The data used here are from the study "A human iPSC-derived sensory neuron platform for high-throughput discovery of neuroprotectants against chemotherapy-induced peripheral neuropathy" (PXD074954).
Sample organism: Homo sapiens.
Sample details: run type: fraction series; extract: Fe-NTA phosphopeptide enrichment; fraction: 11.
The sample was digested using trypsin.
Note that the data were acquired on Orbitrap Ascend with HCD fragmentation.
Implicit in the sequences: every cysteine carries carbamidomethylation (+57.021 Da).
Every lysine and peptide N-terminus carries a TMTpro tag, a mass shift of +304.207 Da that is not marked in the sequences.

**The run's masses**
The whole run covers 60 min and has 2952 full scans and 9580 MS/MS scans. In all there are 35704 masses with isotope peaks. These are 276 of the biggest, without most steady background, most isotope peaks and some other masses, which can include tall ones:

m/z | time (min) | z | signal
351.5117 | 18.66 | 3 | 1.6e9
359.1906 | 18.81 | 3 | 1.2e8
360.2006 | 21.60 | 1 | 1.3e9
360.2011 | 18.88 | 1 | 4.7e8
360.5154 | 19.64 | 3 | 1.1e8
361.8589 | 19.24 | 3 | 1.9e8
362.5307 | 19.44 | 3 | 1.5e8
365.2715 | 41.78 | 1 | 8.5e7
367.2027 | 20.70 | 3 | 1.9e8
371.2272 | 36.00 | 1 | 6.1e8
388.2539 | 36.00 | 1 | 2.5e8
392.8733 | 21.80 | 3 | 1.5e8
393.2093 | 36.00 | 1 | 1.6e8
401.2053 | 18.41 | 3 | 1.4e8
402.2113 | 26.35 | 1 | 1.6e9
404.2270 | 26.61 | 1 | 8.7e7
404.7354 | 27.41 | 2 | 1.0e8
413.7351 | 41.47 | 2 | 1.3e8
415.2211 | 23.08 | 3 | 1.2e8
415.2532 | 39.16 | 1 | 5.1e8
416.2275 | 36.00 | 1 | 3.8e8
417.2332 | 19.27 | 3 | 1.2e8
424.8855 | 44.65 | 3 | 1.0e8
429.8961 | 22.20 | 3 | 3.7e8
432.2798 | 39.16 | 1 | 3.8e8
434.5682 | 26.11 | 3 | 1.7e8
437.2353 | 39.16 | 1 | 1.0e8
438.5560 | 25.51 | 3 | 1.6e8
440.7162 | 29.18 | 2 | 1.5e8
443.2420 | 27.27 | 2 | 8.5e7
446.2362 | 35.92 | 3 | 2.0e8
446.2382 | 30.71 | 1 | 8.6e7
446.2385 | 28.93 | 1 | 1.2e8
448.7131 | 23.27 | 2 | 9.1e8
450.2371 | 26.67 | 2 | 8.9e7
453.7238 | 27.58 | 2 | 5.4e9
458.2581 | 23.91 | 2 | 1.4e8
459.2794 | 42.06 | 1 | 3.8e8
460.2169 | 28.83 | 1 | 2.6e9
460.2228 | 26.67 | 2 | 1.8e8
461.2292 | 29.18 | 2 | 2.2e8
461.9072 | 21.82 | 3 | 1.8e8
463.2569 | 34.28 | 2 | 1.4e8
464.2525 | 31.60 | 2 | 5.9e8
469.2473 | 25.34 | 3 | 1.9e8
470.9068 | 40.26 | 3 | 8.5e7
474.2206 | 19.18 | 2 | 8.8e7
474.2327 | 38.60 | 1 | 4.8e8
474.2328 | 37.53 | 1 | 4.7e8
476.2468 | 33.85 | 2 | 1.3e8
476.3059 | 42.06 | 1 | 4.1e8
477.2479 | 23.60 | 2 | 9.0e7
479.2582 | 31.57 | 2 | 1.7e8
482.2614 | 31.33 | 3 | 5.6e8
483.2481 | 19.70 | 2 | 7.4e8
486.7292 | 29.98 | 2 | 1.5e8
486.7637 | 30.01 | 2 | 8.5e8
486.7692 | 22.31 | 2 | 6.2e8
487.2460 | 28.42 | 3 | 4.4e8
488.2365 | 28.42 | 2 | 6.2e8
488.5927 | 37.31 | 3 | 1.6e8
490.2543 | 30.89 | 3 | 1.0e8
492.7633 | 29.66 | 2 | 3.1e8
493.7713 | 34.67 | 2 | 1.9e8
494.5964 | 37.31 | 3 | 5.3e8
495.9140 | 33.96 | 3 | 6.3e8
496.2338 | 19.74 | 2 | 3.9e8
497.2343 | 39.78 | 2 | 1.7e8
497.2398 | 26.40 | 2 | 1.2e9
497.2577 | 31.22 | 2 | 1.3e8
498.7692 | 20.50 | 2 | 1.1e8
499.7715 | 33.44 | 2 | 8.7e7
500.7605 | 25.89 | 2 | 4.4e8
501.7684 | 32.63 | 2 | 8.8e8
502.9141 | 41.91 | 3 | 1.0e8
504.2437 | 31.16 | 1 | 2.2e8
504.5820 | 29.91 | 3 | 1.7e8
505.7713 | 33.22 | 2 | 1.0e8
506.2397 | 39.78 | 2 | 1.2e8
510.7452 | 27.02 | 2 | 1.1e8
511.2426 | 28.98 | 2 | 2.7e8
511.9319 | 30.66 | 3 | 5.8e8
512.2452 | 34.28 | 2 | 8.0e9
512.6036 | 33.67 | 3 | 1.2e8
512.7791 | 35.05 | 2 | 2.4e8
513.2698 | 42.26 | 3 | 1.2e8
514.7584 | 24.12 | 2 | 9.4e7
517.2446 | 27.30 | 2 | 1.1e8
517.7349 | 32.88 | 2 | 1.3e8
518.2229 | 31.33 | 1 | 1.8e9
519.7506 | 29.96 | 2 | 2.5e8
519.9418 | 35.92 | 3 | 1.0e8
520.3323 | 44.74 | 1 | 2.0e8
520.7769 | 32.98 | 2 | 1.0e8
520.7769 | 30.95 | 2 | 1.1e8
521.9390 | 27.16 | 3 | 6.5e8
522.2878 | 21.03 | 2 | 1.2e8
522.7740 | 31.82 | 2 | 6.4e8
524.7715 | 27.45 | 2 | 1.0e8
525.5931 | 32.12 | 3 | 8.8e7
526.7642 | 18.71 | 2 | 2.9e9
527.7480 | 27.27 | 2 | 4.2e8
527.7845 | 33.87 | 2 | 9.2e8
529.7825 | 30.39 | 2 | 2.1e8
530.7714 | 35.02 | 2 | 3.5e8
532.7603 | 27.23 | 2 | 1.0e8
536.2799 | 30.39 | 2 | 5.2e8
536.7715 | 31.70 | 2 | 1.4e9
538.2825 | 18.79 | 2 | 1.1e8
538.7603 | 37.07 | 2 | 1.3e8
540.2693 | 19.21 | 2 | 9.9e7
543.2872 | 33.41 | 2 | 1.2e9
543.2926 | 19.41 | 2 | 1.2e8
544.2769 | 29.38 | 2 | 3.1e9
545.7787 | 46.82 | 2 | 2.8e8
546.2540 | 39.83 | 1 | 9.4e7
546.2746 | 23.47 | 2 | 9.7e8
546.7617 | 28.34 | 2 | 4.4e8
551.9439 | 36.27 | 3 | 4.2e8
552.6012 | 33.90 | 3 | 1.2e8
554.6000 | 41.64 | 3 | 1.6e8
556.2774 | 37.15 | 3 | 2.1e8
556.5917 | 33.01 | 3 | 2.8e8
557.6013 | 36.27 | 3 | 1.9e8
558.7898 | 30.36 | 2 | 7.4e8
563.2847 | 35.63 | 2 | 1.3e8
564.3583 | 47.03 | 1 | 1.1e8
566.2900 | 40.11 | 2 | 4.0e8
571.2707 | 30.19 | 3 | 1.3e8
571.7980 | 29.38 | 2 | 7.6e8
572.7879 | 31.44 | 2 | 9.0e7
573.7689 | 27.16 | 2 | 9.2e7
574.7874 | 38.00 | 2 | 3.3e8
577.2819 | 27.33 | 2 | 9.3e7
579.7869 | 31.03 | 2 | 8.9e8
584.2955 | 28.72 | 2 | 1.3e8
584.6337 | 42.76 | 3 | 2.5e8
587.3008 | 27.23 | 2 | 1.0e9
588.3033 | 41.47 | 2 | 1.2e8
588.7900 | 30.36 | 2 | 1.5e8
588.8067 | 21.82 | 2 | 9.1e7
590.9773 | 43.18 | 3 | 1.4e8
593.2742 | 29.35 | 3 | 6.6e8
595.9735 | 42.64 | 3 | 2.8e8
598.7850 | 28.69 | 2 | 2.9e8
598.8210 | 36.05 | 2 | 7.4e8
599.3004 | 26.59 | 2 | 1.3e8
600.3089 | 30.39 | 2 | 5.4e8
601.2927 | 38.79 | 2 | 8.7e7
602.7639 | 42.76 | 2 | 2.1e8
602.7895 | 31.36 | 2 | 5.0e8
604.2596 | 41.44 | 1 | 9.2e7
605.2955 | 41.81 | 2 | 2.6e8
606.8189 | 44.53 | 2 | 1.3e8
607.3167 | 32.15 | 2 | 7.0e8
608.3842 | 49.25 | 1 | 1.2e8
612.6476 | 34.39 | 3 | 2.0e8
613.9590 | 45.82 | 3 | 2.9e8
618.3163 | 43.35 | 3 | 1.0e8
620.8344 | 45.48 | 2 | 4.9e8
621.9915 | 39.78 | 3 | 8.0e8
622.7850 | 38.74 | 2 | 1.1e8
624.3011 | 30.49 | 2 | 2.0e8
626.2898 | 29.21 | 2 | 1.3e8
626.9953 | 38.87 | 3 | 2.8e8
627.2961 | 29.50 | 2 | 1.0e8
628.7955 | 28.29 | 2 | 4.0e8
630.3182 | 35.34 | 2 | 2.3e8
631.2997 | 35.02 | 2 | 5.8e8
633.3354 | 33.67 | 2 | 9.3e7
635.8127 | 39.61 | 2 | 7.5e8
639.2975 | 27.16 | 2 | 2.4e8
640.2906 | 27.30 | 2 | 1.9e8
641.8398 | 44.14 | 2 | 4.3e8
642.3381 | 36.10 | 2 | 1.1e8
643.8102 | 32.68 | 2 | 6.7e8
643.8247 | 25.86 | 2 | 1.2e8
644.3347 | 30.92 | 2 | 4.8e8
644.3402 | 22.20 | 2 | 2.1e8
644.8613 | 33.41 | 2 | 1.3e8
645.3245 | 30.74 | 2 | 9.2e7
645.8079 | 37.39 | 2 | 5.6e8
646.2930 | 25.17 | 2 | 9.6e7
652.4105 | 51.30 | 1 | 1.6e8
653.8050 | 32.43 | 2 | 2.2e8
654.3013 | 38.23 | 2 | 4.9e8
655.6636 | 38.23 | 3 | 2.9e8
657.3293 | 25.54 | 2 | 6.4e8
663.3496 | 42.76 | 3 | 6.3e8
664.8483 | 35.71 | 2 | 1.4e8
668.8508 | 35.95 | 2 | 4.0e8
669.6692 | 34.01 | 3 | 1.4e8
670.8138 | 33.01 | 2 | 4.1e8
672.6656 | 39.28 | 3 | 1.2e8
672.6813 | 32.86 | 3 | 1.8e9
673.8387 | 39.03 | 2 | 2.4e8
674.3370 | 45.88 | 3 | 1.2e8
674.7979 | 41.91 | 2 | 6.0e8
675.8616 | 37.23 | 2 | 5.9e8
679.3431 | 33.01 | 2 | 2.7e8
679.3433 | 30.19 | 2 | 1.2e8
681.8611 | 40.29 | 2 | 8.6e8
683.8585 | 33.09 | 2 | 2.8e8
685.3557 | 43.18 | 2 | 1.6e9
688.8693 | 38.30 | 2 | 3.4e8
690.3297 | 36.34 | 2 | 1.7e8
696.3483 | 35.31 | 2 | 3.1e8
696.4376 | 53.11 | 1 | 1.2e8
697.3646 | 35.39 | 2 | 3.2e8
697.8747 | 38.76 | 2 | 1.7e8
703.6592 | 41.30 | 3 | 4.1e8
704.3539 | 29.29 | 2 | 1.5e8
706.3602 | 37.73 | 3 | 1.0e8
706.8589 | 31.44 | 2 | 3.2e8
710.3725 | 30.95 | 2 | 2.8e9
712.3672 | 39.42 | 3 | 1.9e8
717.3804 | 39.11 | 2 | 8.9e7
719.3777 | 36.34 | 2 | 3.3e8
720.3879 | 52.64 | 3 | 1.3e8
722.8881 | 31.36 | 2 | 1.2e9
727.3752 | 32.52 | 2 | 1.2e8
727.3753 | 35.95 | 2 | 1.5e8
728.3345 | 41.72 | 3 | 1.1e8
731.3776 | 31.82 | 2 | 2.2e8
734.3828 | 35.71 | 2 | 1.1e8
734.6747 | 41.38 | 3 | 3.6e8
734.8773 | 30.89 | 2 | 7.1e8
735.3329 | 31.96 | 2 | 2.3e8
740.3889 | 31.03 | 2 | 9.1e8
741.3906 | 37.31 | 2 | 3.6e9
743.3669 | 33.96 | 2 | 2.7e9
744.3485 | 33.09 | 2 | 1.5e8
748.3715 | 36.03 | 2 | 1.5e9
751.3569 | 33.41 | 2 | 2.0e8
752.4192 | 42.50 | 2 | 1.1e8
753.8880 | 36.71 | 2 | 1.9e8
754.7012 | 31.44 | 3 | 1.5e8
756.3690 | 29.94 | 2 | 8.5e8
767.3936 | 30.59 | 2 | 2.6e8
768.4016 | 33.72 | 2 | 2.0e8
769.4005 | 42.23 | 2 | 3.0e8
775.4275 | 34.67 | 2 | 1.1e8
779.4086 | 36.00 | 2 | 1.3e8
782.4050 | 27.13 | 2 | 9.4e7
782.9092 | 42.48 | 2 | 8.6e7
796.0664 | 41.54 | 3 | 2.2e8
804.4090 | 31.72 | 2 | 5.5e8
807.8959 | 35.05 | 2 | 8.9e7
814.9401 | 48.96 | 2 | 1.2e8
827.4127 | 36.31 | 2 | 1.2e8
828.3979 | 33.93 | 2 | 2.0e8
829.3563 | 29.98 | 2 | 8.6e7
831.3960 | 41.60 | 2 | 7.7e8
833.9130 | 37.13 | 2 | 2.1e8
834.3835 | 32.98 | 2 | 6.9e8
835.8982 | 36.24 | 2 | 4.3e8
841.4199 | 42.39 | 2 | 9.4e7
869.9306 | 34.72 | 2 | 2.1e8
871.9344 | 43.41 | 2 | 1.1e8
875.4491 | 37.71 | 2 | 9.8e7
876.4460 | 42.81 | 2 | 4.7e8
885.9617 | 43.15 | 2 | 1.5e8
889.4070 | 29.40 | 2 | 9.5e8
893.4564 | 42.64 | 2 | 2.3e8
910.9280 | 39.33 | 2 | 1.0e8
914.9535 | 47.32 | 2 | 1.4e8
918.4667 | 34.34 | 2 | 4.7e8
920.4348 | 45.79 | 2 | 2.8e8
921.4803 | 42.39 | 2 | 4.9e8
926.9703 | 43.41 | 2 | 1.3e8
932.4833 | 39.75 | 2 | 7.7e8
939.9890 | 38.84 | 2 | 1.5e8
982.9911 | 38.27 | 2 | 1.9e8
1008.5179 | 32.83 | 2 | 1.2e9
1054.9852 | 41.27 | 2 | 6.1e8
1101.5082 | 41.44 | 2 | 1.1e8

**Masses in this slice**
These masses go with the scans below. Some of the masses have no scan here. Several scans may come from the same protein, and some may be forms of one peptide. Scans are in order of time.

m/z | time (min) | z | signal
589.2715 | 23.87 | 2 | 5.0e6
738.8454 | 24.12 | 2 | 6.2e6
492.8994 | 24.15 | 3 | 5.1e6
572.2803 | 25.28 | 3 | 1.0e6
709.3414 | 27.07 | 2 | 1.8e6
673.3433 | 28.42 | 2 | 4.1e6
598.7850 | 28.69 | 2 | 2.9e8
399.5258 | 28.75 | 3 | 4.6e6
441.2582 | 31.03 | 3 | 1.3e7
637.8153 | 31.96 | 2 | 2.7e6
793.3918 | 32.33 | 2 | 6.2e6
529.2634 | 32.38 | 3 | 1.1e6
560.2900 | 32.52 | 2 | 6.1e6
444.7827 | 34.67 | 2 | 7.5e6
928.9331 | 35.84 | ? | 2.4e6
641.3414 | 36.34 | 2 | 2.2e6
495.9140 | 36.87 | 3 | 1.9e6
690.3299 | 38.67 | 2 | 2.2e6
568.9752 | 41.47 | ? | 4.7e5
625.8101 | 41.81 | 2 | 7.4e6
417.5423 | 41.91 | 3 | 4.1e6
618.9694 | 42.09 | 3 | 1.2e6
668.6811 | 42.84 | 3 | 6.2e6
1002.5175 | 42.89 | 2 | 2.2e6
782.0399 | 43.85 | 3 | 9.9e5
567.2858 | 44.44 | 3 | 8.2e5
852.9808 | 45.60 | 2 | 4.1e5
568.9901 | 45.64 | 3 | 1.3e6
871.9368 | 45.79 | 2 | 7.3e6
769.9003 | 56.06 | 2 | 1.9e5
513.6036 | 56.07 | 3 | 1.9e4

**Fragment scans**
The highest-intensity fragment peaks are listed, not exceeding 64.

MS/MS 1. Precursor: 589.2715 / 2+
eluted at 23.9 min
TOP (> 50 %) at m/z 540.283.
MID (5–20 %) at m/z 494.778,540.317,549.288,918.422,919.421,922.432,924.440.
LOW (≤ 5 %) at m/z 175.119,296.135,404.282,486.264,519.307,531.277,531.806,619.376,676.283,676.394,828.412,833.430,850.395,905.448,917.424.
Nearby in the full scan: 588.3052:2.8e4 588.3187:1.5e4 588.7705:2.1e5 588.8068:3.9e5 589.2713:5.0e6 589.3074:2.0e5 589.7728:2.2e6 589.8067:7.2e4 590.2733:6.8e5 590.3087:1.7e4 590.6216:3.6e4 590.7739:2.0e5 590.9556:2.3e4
Peaks accounted for:
m/z 175.119: y1
m/z 404.282: b1
m/z 619.376: b3
m/z 676.394: b4
m/z 676.283: y6-H3PO4
m/z 905.448: b6-H3PO4
m/z 540.283: p-H3PO4++
Sequences that fit:
- VSQGCS(ph)R (prob. 0.65)
Protein: CLIP-associating protein 2 (CLASP2, O75122), if the peptide is right

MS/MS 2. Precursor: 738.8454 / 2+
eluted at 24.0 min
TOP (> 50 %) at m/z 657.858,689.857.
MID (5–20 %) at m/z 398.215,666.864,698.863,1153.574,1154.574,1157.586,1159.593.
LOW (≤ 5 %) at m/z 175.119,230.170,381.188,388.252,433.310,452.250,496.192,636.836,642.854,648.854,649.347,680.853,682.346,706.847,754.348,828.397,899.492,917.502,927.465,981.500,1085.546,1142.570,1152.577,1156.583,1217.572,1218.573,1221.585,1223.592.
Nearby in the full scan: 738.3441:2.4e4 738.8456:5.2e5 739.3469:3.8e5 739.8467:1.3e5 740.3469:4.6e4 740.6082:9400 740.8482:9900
Peaks accounted for:
m/z 175.119: y1
m/z 496.192: y4
m/z 452.250: b1
m/z 981.500: b6
m/z 398.215: y4-H3PO4
m/z 828.397: y8-H3PO4
m/z 927.465: y9-H3PO4
m/z 917.502: b6-CH4SO
m/z 689.857: p-H3PO4++
m/z 706.847: p-CH4SO++
Sequences that fit:
- M(ox)VSQSQPGS(ph)R (prob. 0.90)
Protein: CLIP-associating protein 2 (CLASP2, O75122)

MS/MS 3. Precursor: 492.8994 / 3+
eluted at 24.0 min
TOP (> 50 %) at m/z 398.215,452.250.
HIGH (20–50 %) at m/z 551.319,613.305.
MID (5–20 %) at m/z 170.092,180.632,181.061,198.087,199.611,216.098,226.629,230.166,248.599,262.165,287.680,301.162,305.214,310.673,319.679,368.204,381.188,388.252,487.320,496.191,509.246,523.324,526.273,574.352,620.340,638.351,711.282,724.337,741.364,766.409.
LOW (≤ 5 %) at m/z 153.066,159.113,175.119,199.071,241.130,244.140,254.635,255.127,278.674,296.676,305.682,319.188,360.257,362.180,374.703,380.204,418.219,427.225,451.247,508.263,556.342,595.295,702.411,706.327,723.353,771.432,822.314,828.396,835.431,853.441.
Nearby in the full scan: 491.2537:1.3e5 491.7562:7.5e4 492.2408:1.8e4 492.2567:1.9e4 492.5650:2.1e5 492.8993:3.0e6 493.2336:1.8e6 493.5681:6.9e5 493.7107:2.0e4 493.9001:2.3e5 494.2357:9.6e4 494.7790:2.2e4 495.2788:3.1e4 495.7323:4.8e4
Same neutral mass as scan 2, in a different charge state and at about the same time. The peaks in common include scan 2's b1, y1 and y4.
Peaks accounted for:
m/z 175.119: y1
m/z 496.191: y4
m/z 248.599: y4++
m/z 711.282: y6
m/z 452.250: b1
m/z 551.319: b2
m/z 638.351: b3
m/z 766.409: b4
m/z 853.441: b5
m/z 244.140: y2-H3PO4
m/z 301.162: y3-H3PO4
m/z 398.215: y4-H3PO4
m/z 199.611: y4-H3PO4++
m/z 526.273: y5-H3PO4
m/z 613.305: y6-H3PO4
m/z 741.364: y7-H3PO4
m/z 822.314: y7-NH3
m/z 828.396: y8-H3PO4
m/z 487.320: b2-CH4SO
m/z 574.352: b3-CH4SO
m/z 620.340: b3-H2O
m/z 702.411: b4-CH4SO
m/z 835.431: b5-H2O
m/z 523.324: a2
m/z 198.087: int(SQ-H2O)
m/z 216.098: int(SQ)
m/z 305.214: intact tag
Sequences that fit:
- M(ox)VSQSQPGS(ph)R (prob. 0.99)
Protein: CLIP-associating protein 2 (CLASP2, O75122)

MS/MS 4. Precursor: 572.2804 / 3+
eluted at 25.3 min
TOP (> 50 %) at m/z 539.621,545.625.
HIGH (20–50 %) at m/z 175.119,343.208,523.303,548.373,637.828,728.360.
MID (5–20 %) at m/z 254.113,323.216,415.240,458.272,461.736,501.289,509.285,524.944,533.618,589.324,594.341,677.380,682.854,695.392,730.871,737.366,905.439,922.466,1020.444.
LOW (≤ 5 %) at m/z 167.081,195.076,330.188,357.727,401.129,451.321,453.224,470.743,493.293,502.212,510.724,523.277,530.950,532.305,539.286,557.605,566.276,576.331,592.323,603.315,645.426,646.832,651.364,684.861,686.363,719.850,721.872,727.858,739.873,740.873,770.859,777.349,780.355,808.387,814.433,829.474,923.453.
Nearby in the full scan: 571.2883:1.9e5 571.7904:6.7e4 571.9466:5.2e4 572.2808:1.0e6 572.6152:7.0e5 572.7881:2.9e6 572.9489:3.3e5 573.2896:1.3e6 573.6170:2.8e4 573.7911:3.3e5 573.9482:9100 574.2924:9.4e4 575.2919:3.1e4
Peaks accounted for:
m/z 175.119: y1
m/z 343.208: y3
m/z 1020.444: y8
m/z 510.724: y8++
m/z 493.293: b2
m/z 594.341: b3
m/z 695.392: b4
m/z 523.303: b7++
m/z 603.315: b8++
m/z 770.859: b11++
m/z 728.360: y6-H3PO4
m/z 922.466: y8-H3PO4
m/z 461.736: y8-H3PO4++
m/z 502.212: y8-NH3++
m/z 576.331: b3-H2O
m/z 677.380: b4-H2O
m/z 637.828: b9-H3PO4++
m/z 721.872: b11-H3PO4++
m/z 539.621: p-H3PO4+++
m/z 566.276: p-H2O+++
Sequences that fit:
- STTTPPRCS(ph)PAR (prob. 0.99)
Protein: Helicase SRCAP (SRCAP, Q6ZRS2)

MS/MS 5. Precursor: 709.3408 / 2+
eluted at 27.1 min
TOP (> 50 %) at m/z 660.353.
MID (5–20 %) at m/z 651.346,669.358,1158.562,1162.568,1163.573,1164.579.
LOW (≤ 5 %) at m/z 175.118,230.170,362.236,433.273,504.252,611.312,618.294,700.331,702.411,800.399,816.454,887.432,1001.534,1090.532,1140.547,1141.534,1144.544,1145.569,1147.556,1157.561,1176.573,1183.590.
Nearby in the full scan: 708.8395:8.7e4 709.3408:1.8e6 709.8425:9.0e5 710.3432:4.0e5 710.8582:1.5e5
Peaks accounted for:
m/z 175.118: y1
m/z 504.252: y5
m/z 618.294: y6
m/z 362.236: b1
m/z 433.273: b2
m/z 887.432: y9-H3PO4
m/z 702.411: b5-H3PO4
m/z 816.454: b6-H3PO4
m/z 1001.534: b8-H3PO4
m/z 660.353: p-H3PO4++
m/z 700.331: p-H2O++
Sequences that fit:
- GASLS(ph)NGQGSR (prob. 0.55)
- GAS(ph)LSNGQGSR (prob. 0.45)
Protein: Cytoplasmic protein NCK2 (NCK2, O43639)

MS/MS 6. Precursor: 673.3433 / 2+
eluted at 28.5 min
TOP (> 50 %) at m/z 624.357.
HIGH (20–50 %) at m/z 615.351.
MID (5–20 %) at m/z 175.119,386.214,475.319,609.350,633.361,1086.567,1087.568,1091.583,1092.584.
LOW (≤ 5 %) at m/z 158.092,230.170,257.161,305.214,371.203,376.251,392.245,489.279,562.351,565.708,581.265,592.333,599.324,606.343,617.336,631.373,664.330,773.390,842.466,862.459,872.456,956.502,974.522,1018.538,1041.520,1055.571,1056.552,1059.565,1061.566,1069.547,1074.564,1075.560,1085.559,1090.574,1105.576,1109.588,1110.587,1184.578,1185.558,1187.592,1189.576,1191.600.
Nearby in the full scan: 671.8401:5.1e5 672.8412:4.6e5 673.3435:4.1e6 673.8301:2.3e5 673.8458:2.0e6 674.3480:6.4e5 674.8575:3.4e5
Peaks accounted for:
m/z 175.119: y1
m/z 489.279: y4
m/z 617.336: y5
m/z 376.251: b1
m/z 475.319: b2
m/z 562.351: b3
m/z 158.092: y1-NH3
m/z 257.161: y2-NH3
m/z 371.203: y3-NH3
m/z 599.324: y5-H2O
m/z 773.390: y7-H3PO4
m/z 872.456: y8-H3PO4
m/z 631.373: b4-H3PO4
m/z 974.522: b7-H3PO4
m/z 624.357: p-H3PO4++
m/z 305.214: intact tag
Sequences that fit:
- AVSS(ph)QTNVR (prob. 0.95)
Protein: Synemin (SYNM, O15061)

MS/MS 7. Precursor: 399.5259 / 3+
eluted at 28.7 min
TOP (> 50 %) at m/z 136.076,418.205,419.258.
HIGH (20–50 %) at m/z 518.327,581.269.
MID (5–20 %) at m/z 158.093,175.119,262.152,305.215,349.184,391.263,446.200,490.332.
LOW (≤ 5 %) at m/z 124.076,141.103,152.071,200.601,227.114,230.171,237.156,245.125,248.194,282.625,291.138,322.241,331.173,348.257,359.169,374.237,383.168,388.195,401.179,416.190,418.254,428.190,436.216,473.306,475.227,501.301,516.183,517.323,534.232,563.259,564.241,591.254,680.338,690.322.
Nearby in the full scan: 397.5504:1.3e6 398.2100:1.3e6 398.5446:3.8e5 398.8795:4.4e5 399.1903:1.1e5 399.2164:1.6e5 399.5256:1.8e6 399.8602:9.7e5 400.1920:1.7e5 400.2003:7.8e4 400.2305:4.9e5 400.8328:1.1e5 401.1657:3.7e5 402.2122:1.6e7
Peaks accounted for:
m/z 175.119: y1
m/z 262.152: y2
m/z 349.184: y3
m/z 516.183: y4
m/z 419.258: b1
m/z 518.327: b2
m/z 158.093: y1-NH3
m/z 245.125: y2-NH3
m/z 331.173: y3-H2O
m/z 418.205: y4-H3PO4
m/z 581.269: y5-H3PO4
m/z 291.138: y5-H3PO4++
m/z 680.338: y6-H3PO4
m/z 501.301: b2-NH3
m/z 391.263: a1
m/z 490.332: a2
m/z 136.076: Y immonium
m/z 305.215: intact tag
Sequences that fit:
- NVYS(ph)SSR (prob. 0.95)
Protein: Serine/arginine-rich splicing factor 10 (SRSF10, O75494)

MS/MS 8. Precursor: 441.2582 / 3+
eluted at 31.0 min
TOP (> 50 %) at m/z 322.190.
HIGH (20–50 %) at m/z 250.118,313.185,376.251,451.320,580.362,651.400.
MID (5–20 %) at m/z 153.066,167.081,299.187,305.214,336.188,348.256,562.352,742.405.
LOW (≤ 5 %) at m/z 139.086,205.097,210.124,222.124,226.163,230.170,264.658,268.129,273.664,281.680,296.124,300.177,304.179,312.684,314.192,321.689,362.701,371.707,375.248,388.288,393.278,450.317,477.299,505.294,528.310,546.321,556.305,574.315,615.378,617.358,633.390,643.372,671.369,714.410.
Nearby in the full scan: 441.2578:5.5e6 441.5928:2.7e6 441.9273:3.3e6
Peaks accounted for: none
Sequences that fit: no peptide assigned

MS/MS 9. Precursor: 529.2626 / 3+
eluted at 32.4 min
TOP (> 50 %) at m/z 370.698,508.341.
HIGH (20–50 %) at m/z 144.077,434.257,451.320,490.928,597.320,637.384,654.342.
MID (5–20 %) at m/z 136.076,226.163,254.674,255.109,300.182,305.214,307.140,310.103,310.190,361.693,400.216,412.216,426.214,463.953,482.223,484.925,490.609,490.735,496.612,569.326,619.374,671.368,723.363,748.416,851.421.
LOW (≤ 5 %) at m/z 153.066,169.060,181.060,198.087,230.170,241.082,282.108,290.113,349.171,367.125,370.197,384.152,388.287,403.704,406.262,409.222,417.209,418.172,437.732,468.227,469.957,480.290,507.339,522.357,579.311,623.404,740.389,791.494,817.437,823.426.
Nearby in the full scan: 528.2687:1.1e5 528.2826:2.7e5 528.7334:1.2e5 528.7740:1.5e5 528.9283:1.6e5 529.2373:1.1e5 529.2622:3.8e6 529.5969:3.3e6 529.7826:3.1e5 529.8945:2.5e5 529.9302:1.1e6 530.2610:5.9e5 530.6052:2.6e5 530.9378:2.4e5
Peaks accounted for:
m/z 451.320: y1
m/z 226.163: y1++
m/z 508.341: y2
m/z 254.674: y2++
m/z 637.384: y3
m/z 434.257: b1
m/z 597.320: b2
m/z 654.342: b3
m/z 619.374: y3-H2O
m/z 310.190: y3-H2O++
m/z 748.416: y4-NH3
m/z 579.311: b2-H2O
m/z 723.363: b4-H3PO4
m/z 851.421: b5-H3PO4
m/z 406.262: a1
m/z 569.326: a2
m/z 136.076: Y immonium
m/z 305.214: intact tag
Sequences that fit:
- EYGS(ph)QEGK (prob. 0.99)
Protein: RNA-binding protein 10 (RBM10, P98175)

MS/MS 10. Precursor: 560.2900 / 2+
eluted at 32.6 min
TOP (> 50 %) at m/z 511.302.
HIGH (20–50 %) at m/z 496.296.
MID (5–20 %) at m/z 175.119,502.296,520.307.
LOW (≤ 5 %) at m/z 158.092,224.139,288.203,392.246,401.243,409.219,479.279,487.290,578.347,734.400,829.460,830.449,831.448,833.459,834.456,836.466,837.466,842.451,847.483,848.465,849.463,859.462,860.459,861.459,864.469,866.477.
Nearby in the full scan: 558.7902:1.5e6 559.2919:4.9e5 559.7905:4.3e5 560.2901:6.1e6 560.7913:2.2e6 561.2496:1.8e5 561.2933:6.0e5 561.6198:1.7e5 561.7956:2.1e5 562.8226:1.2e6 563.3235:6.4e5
Peaks accounted for:
m/z 175.119: y1
m/z 288.203: y2
m/z 392.246: b1
m/z 479.279: b2
m/z 578.347: b3
m/z 158.092: y1-NH3
m/z 734.400: b5-H3PO4
m/z 847.483: b6-H3PO4
m/z 511.302: p-H3PO4++
Sequences that fit:
- SSVSS(ph)LR (prob. 0.45)
- SSVS(ph)SLR (prob. 0.20)
Protein: Rhomboid domain-containing protein 3 (RHBDD3, Q9Y3P4), if the peptide is right

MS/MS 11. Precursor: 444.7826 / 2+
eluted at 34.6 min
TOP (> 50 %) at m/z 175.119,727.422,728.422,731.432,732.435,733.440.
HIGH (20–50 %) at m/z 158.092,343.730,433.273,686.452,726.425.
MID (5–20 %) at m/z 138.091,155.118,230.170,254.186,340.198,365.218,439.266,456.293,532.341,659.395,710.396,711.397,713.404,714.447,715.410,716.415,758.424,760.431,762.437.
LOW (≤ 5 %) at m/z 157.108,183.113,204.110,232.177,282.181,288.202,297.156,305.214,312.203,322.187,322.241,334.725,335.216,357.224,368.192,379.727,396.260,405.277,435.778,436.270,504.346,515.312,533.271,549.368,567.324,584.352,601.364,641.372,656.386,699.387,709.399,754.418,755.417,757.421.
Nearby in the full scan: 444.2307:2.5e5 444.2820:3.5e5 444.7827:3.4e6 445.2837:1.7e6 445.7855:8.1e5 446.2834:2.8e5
Peaks accounted for: none
Sequences that fit: no peptide assigned

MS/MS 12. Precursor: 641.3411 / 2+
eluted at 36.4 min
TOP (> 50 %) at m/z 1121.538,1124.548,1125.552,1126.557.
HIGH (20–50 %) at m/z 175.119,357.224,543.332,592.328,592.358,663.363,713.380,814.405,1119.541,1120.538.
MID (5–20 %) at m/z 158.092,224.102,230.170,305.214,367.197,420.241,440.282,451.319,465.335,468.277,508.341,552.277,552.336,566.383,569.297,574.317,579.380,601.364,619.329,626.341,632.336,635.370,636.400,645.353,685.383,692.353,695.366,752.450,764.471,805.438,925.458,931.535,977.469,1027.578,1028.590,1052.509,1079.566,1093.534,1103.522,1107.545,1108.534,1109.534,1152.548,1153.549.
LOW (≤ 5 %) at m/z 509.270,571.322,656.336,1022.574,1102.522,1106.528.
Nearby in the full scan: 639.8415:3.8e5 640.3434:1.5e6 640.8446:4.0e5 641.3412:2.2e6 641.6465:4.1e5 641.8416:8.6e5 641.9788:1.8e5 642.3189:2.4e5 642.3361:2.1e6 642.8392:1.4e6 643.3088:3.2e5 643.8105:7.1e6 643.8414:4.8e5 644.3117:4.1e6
Peaks accounted for:
m/z 175.119: y1
m/z 357.224: y3
m/z 656.336: y6
m/z 814.405: y8
m/z 468.277: b1
m/z 626.341: b3
m/z 713.380: b4
m/z 925.458: b6
m/z 158.092: y1-NH3
m/z 552.277: y5-NH3
m/z 695.366: b4-H2O
m/z 440.282: a1
m/z 685.383: a4
m/z 632.336: p-H2O++
m/z 305.214: intact tag
Sequences that fit:
- YTGSPDS(-h2o)LR (prob. 0.90)
Protein: Plexin-A4 (PLXNA4, Q9HCM2) (or a close relative)

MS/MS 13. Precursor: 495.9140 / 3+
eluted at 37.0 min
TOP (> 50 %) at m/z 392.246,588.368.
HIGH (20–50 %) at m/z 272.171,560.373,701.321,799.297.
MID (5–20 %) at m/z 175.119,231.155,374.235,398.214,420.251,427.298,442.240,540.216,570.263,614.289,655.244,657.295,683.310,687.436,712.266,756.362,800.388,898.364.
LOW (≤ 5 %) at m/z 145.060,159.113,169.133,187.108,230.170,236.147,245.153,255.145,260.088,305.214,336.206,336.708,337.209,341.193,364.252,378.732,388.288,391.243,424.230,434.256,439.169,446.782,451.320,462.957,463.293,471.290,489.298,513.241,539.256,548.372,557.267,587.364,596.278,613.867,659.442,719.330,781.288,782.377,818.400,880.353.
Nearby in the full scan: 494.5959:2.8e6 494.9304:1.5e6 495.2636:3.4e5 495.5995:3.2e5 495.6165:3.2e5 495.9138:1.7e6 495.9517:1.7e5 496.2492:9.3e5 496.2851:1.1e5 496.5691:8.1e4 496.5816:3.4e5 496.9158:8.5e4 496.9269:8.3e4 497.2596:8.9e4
Peaks accounted for:
m/z 175.119: y1
m/z 272.171: y2
m/z 439.169: y3
m/z 540.216: y4
m/z 655.244: y5
m/z 712.266: y6
m/z 799.297: y7
m/z 898.364: y8
m/z 392.246: b1
m/z 489.298: b2
m/z 588.368: b3
m/z 687.436: b4
m/z 255.145: y2-NH3
m/z 341.193: y3-H3PO4
m/z 442.240: y4-H3PO4
m/z 557.267: y5-H3PO4
m/z 614.289: y6-H3PO4
m/z 701.321: y7-H3PO4
m/z 781.288: y7-H2O
m/z 800.388: y8-H3PO4
m/z 880.353: y8-H2O
m/z 471.290: b2-H2O
m/z 364.252: a1
m/z 560.373: a3
m/z 659.442: a4
m/z 145.060: int(SG)
m/z 159.113: int(VS-CO)
m/z 187.108: int(VS)
m/z 260.088: int(SGD)
m/z 305.214: intact tag
Sequences that fit:
- SPVVSGDTS(ph)PR (prob. 0.99)
Protein: Microtubule-associated protein tau (MAPT, P10636)

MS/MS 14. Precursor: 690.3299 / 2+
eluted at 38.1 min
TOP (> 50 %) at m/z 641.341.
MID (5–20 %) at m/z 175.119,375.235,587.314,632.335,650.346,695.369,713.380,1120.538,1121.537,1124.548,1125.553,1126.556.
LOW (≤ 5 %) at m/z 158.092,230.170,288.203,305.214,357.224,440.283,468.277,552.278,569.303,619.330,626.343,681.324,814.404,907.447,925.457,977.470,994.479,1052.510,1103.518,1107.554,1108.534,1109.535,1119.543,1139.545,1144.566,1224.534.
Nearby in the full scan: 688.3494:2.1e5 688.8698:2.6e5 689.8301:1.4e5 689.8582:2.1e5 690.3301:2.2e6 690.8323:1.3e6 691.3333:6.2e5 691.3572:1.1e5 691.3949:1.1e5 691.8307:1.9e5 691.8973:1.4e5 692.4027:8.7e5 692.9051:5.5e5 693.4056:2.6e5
Relative to scan 12, this peptide measures about 97.98 Da heavier. Recurring here: that scan's b1, b3 and y1.
Peaks accounted for:
m/z 175.119: y1
m/z 288.203: y2
m/z 375.235: y3
m/z 587.314: y5
m/z 468.277: b1
m/z 626.343: b3
m/z 158.092: y1-NH3
m/z 357.224: y3-H2O
m/z 569.303: y5-H2O
m/z 814.404: y8-H3PO4
m/z 695.369: b4-H3PO4
m/z 907.447: b6-H3PO4
m/z 994.479: b7-H3PO4
m/z 1107.554: b8-H3PO4
m/z 440.283: a1
m/z 641.341: p-H3PO4++
m/z 681.324: p-H2O++
m/z 305.214: intact tag
Sequences that fit:
- YTGS(ph)PDSLR (prob. 0.95)
- YTGSPDS(ph)LR (prob. 0.05)
Protein: Plexin-A4 (PLXNA4, Q9HCM2) (or a close relative)

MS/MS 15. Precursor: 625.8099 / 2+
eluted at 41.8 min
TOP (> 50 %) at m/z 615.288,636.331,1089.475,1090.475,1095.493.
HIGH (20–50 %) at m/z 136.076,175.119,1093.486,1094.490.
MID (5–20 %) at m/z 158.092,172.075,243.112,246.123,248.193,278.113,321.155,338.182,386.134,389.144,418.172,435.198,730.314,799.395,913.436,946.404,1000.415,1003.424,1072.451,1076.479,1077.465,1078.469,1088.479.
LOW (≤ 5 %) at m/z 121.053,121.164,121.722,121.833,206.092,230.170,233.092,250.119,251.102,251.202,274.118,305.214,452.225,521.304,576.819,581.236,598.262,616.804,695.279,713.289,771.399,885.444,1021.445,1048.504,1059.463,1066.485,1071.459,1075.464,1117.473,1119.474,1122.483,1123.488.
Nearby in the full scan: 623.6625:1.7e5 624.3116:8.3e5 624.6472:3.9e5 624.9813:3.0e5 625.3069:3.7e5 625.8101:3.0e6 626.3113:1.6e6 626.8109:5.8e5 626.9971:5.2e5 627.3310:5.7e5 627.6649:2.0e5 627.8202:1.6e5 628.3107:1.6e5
Peaks accounted for:
m/z 175.119: y1
m/z 338.182: y2
m/z 452.225: y3
m/z 615.288: y4
m/z 730.314: y5
m/z 521.304: b2
m/z 636.331: b3
m/z 799.395: b4
m/z 913.436: b5
m/z 158.092: y1-NH3
m/z 321.155: y2-NH3
m/z 435.198: y3-NH3
m/z 598.262: y4-NH3
m/z 713.289: y5-NH3
m/z 1059.463: b6-NH3
m/z 771.399: a4
m/z 885.444: a5
m/z 616.804: p-H2O++
m/z 136.076: Y immonium
m/z 305.214: intact tag
Sequences that fit:
- S(-h2o)FDYNYR (prob. 0.90)
Protein: Serine/arginine-rich splicing factor 10 (SRSF10, O75494)

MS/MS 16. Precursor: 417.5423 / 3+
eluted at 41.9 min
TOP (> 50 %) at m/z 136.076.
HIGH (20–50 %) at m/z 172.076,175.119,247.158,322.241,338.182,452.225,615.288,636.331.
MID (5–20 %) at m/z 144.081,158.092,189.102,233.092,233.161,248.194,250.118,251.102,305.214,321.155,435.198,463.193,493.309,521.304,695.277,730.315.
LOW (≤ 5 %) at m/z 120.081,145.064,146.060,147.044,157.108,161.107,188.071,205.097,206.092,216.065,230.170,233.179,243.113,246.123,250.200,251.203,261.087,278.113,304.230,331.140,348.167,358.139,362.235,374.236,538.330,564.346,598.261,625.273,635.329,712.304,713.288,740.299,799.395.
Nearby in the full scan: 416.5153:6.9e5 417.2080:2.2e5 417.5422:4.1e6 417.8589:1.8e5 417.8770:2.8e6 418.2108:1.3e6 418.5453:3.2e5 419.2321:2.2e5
Same neutral mass as scan 15, at another charge and at about the same time. Shared peaks include scan 15's b2, b3, b4, y1, y2, y3, y4 and y5.
Peaks accounted for:
m/z 175.119: y1
m/z 338.182: y2
m/z 452.225: y3
m/z 615.288: y4
m/z 730.315: y5
m/z 374.236: b1
m/z 521.304: b2
m/z 636.331: b3
m/z 799.395: b4
m/z 157.108: y1-H2O
m/z 158.092: y1-NH3
m/z 321.155: y2-NH3
m/z 435.198: y3-NH3
m/z 598.261: y4-NH3
m/z 712.304: y5-H2O
m/z 713.288: y5-NH3
m/z 493.309: a2
m/z 250.118: int(YN-CO)
m/z 278.113: int(YN)
m/z 120.081: F immonium
m/z 136.076: Y immonium
m/z 305.214: intact tag
Sequences that fit:
- S(-h2o)FDYNYR (prob. 0.90)
Protein: Serine/arginine-rich splicing factor 10 (SRSF10, O75494)

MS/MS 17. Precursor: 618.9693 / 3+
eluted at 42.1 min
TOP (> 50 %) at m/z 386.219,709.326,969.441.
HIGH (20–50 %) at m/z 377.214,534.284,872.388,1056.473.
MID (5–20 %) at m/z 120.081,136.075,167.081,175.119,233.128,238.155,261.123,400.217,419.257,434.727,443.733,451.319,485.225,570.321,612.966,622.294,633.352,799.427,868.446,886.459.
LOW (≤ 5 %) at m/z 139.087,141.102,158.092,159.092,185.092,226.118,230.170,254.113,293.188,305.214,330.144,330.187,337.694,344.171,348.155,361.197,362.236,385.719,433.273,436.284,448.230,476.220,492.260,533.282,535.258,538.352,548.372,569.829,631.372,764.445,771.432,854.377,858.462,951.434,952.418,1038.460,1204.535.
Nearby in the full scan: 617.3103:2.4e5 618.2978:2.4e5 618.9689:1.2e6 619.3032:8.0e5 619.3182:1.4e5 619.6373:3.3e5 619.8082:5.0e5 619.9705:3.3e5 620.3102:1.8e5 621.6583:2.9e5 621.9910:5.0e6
Peaks accounted for:
m/z 175.119: y1
m/z 361.197: y2
m/z 448.230: y3
m/z 535.258: y4
m/z 622.294: y5
m/z 709.326: y6
m/z 872.388: y7
m/z 969.441: y8
m/z 485.225: y8++
m/z 1056.473: y9
m/z 362.236: b1
m/z 419.257: b2
m/z 534.284: b3
m/z 633.352: b4
m/z 799.427: b6
m/z 886.459: b7
m/z 158.092: y1-NH3
m/z 344.171: y2-NH3
m/z 854.377: y7-H2O
m/z 951.434: y8-H2O
m/z 952.418: y8-NH3
m/z 476.220: y8-H2O++
m/z 1038.460: y9-H2O
m/z 1204.535: y11-H2O
m/z 868.446: b7-H2O
m/z 771.432: a6
m/z 858.462: a7
m/z 612.966: p-H2O+++
m/z 139.087: int(S(-h2o)P-CO)
m/z 167.081: int(S(-h2o)P)
m/z 185.092: int(PS)
m/z 233.128: int(PY-CO)
m/z 254.113: int(S(-h2o)PS)
m/z 261.123: int(PY)
m/z 330.144: int(SPY-H2O)
m/z 348.155: int(SPY)
m/z 136.075: Y immonium
m/z 159.092: W immonium
m/z 305.214: intact tag
Sequences that fit:
- GGDVS(-h2o)PSPYSSSSWR (prob. 0.85)
Protein: Cyclin-dependent kinase 13 (CDK13, Q14004)

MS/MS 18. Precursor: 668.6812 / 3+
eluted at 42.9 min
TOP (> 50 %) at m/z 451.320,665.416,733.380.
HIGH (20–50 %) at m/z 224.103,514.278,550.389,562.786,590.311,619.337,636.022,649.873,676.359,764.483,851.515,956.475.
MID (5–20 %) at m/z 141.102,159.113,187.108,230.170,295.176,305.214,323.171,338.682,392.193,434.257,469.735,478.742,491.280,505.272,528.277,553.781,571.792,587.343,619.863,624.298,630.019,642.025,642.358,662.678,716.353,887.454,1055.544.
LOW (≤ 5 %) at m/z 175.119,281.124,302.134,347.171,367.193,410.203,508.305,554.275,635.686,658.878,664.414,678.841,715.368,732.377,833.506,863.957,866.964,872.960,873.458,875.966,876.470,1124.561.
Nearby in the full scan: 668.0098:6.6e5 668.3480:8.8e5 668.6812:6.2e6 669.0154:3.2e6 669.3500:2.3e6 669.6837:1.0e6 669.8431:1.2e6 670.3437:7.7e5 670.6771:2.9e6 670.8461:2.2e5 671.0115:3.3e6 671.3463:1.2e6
Peaks accounted for:
m/z 451.320: y1
m/z 550.389: y2
m/z 665.416: y3
m/z 764.483: y4
m/z 851.515: y5
m/z 434.257: b1
m/z 491.280: b2
m/z 619.337: b3
m/z 676.359: b4
m/z 733.380: b5
m/z 887.454: b7
m/z 833.506: y5-H2O
m/z 587.343: y9-H3PO4++
m/z 715.368: b5-H2O
m/z 716.353: b5-NH3
m/z 956.475: b8-H3PO4
m/z 1055.544: b9-H3PO4
m/z 636.022: p-H3PO4+++
m/z 662.678: p-H2O+++
m/z 159.113: int(VS-CO)
m/z 187.108: int(VS)
m/z 302.134: int(SVD)
m/z 305.214: intact tag
Sequences that fit:
- EGQGGPGS(ph)VSVDVK (prob. 0.99)
Protein: Synemin (SYNM, O15061)

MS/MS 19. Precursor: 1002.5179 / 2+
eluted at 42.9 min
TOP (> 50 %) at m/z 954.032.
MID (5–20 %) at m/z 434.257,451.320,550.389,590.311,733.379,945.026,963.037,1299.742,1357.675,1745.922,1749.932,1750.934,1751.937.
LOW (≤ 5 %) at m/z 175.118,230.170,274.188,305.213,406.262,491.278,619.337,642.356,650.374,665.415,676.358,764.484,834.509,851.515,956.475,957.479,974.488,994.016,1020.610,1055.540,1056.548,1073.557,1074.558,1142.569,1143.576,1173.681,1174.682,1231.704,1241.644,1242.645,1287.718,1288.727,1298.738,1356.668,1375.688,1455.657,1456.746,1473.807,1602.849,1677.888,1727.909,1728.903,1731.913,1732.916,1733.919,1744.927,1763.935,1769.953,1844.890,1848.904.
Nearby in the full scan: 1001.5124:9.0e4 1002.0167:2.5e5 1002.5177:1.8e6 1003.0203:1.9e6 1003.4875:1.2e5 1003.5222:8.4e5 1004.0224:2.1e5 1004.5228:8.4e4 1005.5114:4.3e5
The same neutral mass as scan 18, in a different charge state and at about the same time. A modification may sit on another residue here, which would move the fragments between the two sites. The peaks in common include that scan's b2, b3, b4, b5, y1, y2, y3 and y4.
Peaks accounted for:
m/z 451.320: y1
m/z 550.389: y2
m/z 665.415: y3
m/z 764.484: y4
m/z 434.257: b1
m/z 491.278: b2
m/z 619.337: b3
m/z 676.358: b4
m/z 733.379: b5
m/z 974.488: b8
m/z 1073.557: b9
m/z 1173.681: y9-H3PO4
m/z 1287.718: y11-H3PO4
m/z 956.475: b8-H2O
m/z 1055.540: b9-H2O
m/z 1142.569: b10-H3PO4
m/z 1241.644: b11-H3PO4
m/z 1356.668: b12-H3PO4
m/z 406.262: a1
m/z 305.213: intact tag
m/z 957.479: b8-H2O isotope
m/z 1074.558: b9 isotope
Sequences that fit:
- EGQGGPGSVS(ph)VDVK (prob. 0.70)
- EGQGGPGS(ph)VSVDVK (prob. 0.25)
Protein: Synemin (SYNM, O15061)

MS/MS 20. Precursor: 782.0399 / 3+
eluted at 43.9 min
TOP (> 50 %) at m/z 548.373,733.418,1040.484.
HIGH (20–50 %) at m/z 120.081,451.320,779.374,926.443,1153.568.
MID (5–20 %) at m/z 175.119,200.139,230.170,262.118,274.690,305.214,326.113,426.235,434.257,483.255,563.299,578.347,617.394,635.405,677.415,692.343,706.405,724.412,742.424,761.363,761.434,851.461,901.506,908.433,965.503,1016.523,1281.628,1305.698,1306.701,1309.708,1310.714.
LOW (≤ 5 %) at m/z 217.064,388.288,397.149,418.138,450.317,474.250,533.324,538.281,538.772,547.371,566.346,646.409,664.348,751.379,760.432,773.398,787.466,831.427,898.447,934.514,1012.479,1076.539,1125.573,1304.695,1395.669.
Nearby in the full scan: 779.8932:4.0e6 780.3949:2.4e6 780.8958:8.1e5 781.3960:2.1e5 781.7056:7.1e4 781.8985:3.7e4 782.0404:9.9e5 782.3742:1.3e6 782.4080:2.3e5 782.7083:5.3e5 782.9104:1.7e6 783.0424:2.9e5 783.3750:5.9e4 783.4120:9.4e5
Peaks accounted for:
m/z 451.320: y1
m/z 548.373: y2
m/z 274.690: y2++
m/z 635.405: y3
m/z 434.257: b1
m/z 563.299: b2
m/z 692.343: b3
m/z 779.374: b4
m/z 926.443: b5
m/z 1040.484: b6
m/z 1153.568: b7
m/z 1281.628: b8
m/z 1395.669: b9
m/z 617.394: y3-H2O
m/z 851.461: y5-H3PO4
m/z 426.235: y5-H3PO4++
m/z 965.503: y6-H3PO4
m/z 483.255: y6-H3PO4++
m/z 761.363: b4-H2O
m/z 908.433: b5-H2O
m/z 664.348: a3
m/z 751.379: a4
m/z 898.447: a5
m/z 1125.573: a7
m/z 262.118: int(FN)
m/z 120.081: F immonium
m/z 305.214: intact tag
Sequences that fit:
- EEESFNIQNS(ph)M(ox)SPK (prob. 0.85)
- EEESFNIQNSM(ox)S(ph)PK (prob. 0.10)
Protein: Chondroitin sulfate proteoglycan 5 (CSPG5, O95196)

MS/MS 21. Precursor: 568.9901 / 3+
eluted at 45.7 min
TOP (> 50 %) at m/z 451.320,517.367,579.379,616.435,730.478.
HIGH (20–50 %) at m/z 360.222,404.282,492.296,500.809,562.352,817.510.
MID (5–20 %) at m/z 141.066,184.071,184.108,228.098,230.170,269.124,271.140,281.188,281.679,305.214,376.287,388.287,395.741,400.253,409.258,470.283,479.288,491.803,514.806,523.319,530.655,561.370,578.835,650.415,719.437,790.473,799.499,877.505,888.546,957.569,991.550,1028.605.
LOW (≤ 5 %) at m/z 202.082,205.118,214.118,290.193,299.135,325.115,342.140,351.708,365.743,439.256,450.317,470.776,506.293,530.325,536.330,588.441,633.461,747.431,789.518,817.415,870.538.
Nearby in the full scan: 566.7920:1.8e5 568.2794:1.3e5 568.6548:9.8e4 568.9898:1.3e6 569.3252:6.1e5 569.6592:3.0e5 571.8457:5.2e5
Peaks accounted for:
m/z 451.320: y1
m/z 579.379: y2
m/z 290.193: y2++
m/z 650.415: y3
m/z 817.415: y4
m/z 404.282: b1
m/z 517.367: b2
m/z 616.435: b3
m/z 730.478: b4
m/z 817.510: b5
m/z 888.546: b6
m/z 561.370: y2-H2O
m/z 562.352: y2-NH3
m/z 281.679: y2-NH3++
m/z 719.437: y4-H3PO4
m/z 360.222: y4-H3PO4++
m/z 790.473: y5-H3PO4
m/z 395.741: y5-H3PO4++
m/z 877.505: y6-H3PO4
m/z 439.256: y6-H3PO4++
m/z 991.550: y7-H3PO4
m/z 799.499: b5-H2O
m/z 870.538: b6-H2O
m/z 957.569: b7-H3PO4
m/z 1028.605: b8-H3PO4
m/z 376.287: a1
m/z 588.441: a3
m/z 789.518: a5
m/z 536.330: p-H3PO4+++
m/z 184.071: int(NS-H2O)
m/z 202.082: int(NS)
m/z 214.118: int(VN)
m/z 305.214: intact tag
Sequences that fit:
- VLVNSAS(ph)AQK (prob. 0.99)
Protein: CLIP-associating protein 2 (CLASP2, O75122)

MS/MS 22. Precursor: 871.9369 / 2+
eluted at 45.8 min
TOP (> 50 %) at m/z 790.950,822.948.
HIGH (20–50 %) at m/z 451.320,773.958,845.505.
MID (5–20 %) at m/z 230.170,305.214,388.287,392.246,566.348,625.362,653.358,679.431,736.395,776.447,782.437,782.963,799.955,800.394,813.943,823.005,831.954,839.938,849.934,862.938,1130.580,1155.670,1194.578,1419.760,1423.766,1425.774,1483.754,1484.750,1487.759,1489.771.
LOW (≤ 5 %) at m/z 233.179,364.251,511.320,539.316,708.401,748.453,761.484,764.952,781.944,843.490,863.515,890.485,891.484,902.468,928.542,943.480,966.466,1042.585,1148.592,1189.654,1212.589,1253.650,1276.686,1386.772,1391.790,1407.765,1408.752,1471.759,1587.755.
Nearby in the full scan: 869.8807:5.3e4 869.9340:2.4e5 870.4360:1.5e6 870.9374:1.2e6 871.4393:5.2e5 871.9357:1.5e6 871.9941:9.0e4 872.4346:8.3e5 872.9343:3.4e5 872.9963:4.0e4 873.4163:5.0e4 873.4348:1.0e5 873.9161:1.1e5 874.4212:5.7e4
Peaks accounted for:
m/z 451.320: y1
m/z 566.348: y2
m/z 679.431: y3
m/z 943.480: y5
m/z 392.246: b1
m/z 539.316: b2
m/z 653.358: b3
m/z 800.394: b4
m/z 748.453: y4-H3PO4
m/z 845.505: y5-H3PO4
m/z 1253.650: y8-H3PO4
m/z 736.395: b4-CH4SO
m/z 966.466: b6-H3PO4
m/z 1194.578: b8-H3PO4
m/z 364.251: a1
m/z 511.320: a2
m/z 625.362: a3
m/z 822.948: p-H3PO4++
m/z 839.938: p-CH4SO++
m/z 862.938: p-H2O++
m/z 305.214: intact tag
Sequences that fit:
- SFNM(ox)PS(ph)LDK (prob. 0.99)
Protein: Melanoma inhibitory activity protein 2 (MIA2, Q96PC5) (or a close relative)

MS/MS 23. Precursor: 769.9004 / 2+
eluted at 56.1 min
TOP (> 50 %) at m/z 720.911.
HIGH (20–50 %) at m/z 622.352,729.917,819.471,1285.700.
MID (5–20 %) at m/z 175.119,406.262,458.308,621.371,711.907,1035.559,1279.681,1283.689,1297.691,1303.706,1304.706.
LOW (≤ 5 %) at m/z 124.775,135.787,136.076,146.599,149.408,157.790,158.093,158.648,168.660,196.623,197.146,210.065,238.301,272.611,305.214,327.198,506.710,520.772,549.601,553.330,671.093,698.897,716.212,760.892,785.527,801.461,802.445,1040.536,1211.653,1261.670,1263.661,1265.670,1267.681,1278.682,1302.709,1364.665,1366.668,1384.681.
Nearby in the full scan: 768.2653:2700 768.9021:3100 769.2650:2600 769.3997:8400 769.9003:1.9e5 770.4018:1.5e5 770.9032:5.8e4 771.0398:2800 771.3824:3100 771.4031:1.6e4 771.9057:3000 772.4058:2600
Peaks accounted for:
m/z 175.119: y1
m/z 458.308: y4
m/z 621.371: y5
m/z 819.471: y7
m/z 406.262: b1
m/z 553.330: b2
m/z 158.093: y1-NH3
m/z 801.461: y7-H2O
m/z 802.445: y7-NH3
m/z 1035.559: y9-H3PO4
m/z 622.352: b3-H3PO4
m/z 1040.536: b7-H3PO4
m/z 720.911: p-H3PO4++
m/z 760.892: p-H2O++
m/z 136.076: Y immonium
m/z 305.214: intact tag
Sequences that fit:
- TFS(ph)PTYGLLR (prob. 0.99)
Protein: Synemin (SYNM, O15061)

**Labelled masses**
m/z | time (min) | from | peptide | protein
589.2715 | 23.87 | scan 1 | VSQGCS(ph)R (uncertain) | CLASP2, if the peptide is right
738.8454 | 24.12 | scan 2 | M(ox)VSQSQPGS(ph)R | CLASP2
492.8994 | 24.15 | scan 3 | M(ox)VSQSQPGS(ph)R | CLASP2
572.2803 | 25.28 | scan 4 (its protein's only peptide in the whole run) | STTTPPRCS(ph)PAR | SRCAP (rests on one peptide)
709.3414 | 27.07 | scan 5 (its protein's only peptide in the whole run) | GASLS(ph)NGQGSR (site uncertain) | NCK2 (rests on one peptide)
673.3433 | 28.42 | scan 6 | AVSS(ph)QTNVR | SYNM
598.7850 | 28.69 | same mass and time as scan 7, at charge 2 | NVYS(ph)SSR | SRSF10
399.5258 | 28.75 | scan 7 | NVYS(ph)SSR | SRSF10
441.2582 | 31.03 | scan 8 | unknown | -
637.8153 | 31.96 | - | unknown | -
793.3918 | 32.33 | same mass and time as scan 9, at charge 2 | EYGS(ph)QEGK | RBM10
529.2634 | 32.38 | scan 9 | EYGS(ph)QEGK | RBM10
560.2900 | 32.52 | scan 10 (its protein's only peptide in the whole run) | SSVSS(ph)LR (only a guess) | RHBDD3, if the peptide is right (rests on one peptide)
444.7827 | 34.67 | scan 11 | unknown | -
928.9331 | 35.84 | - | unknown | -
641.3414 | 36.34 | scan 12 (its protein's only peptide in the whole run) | YTGSPDS(-h2o)LR | PLXNA4 (or a close relative) (rests on one peptide)
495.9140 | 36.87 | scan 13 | SPVVSGDTS(ph)PR | MAPT
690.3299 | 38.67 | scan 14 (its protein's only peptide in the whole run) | YTGS(ph)PDSLR (site uncertain) | PLXNA4 (or a close relative) (rests on one peptide)
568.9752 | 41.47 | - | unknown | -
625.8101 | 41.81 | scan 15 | S(-h2o)FDYNYR | SRSF10
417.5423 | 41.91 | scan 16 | S(-h2o)FDYNYR | SRSF10
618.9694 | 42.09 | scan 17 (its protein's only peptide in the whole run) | GGDVS(-h2o)PSPYSSSSWR | CDK13 (rests on one peptide)
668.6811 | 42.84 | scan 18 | EGQGGPGS(ph)VSVDVK | SYNM
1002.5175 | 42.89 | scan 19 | EGQGGPGSVS(ph)VDVK (site uncertain) | SYNM
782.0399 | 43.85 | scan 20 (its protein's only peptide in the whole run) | EEESFNIQNS(ph)M(ox)SPK (site uncertain) | CSPG5 (rests on one peptide)
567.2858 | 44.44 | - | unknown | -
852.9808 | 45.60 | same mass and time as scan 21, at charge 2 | VLVNSAS(ph)AQK | CLASP2
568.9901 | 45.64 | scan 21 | VLVNSAS(ph)AQK | CLASP2
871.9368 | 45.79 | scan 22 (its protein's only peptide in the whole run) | SFNM(ox)PS(ph)LDK | MIA2 (or a close relative) (rests on one peptide)
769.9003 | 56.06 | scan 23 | TFS(ph)PTYGLLR | SYNM
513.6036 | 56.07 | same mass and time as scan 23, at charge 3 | TFS(ph)PTYGLLR | SYNM

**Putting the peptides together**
- Scans 2, 3 and 21: 2 peptides of CLIP-associating protein 2 (CLASP2, O75122). These scans cover residues 451-460 and 483-492 of its 1294 residues. Scan 1 may belong here too.
- Scans 6, 18, 19 and 23: 3 peptides of Synemin (SYNM, O15061). These scans cover residues 418-436 and 974-987 of its 1565 residues.
- Scans 7, 15 and 16: 2 peptides of Serine/arginine-rich splicing factor 10 (SRSF10, O75494). These scans cover residues 103-109 and 133-139 of its 262 residues.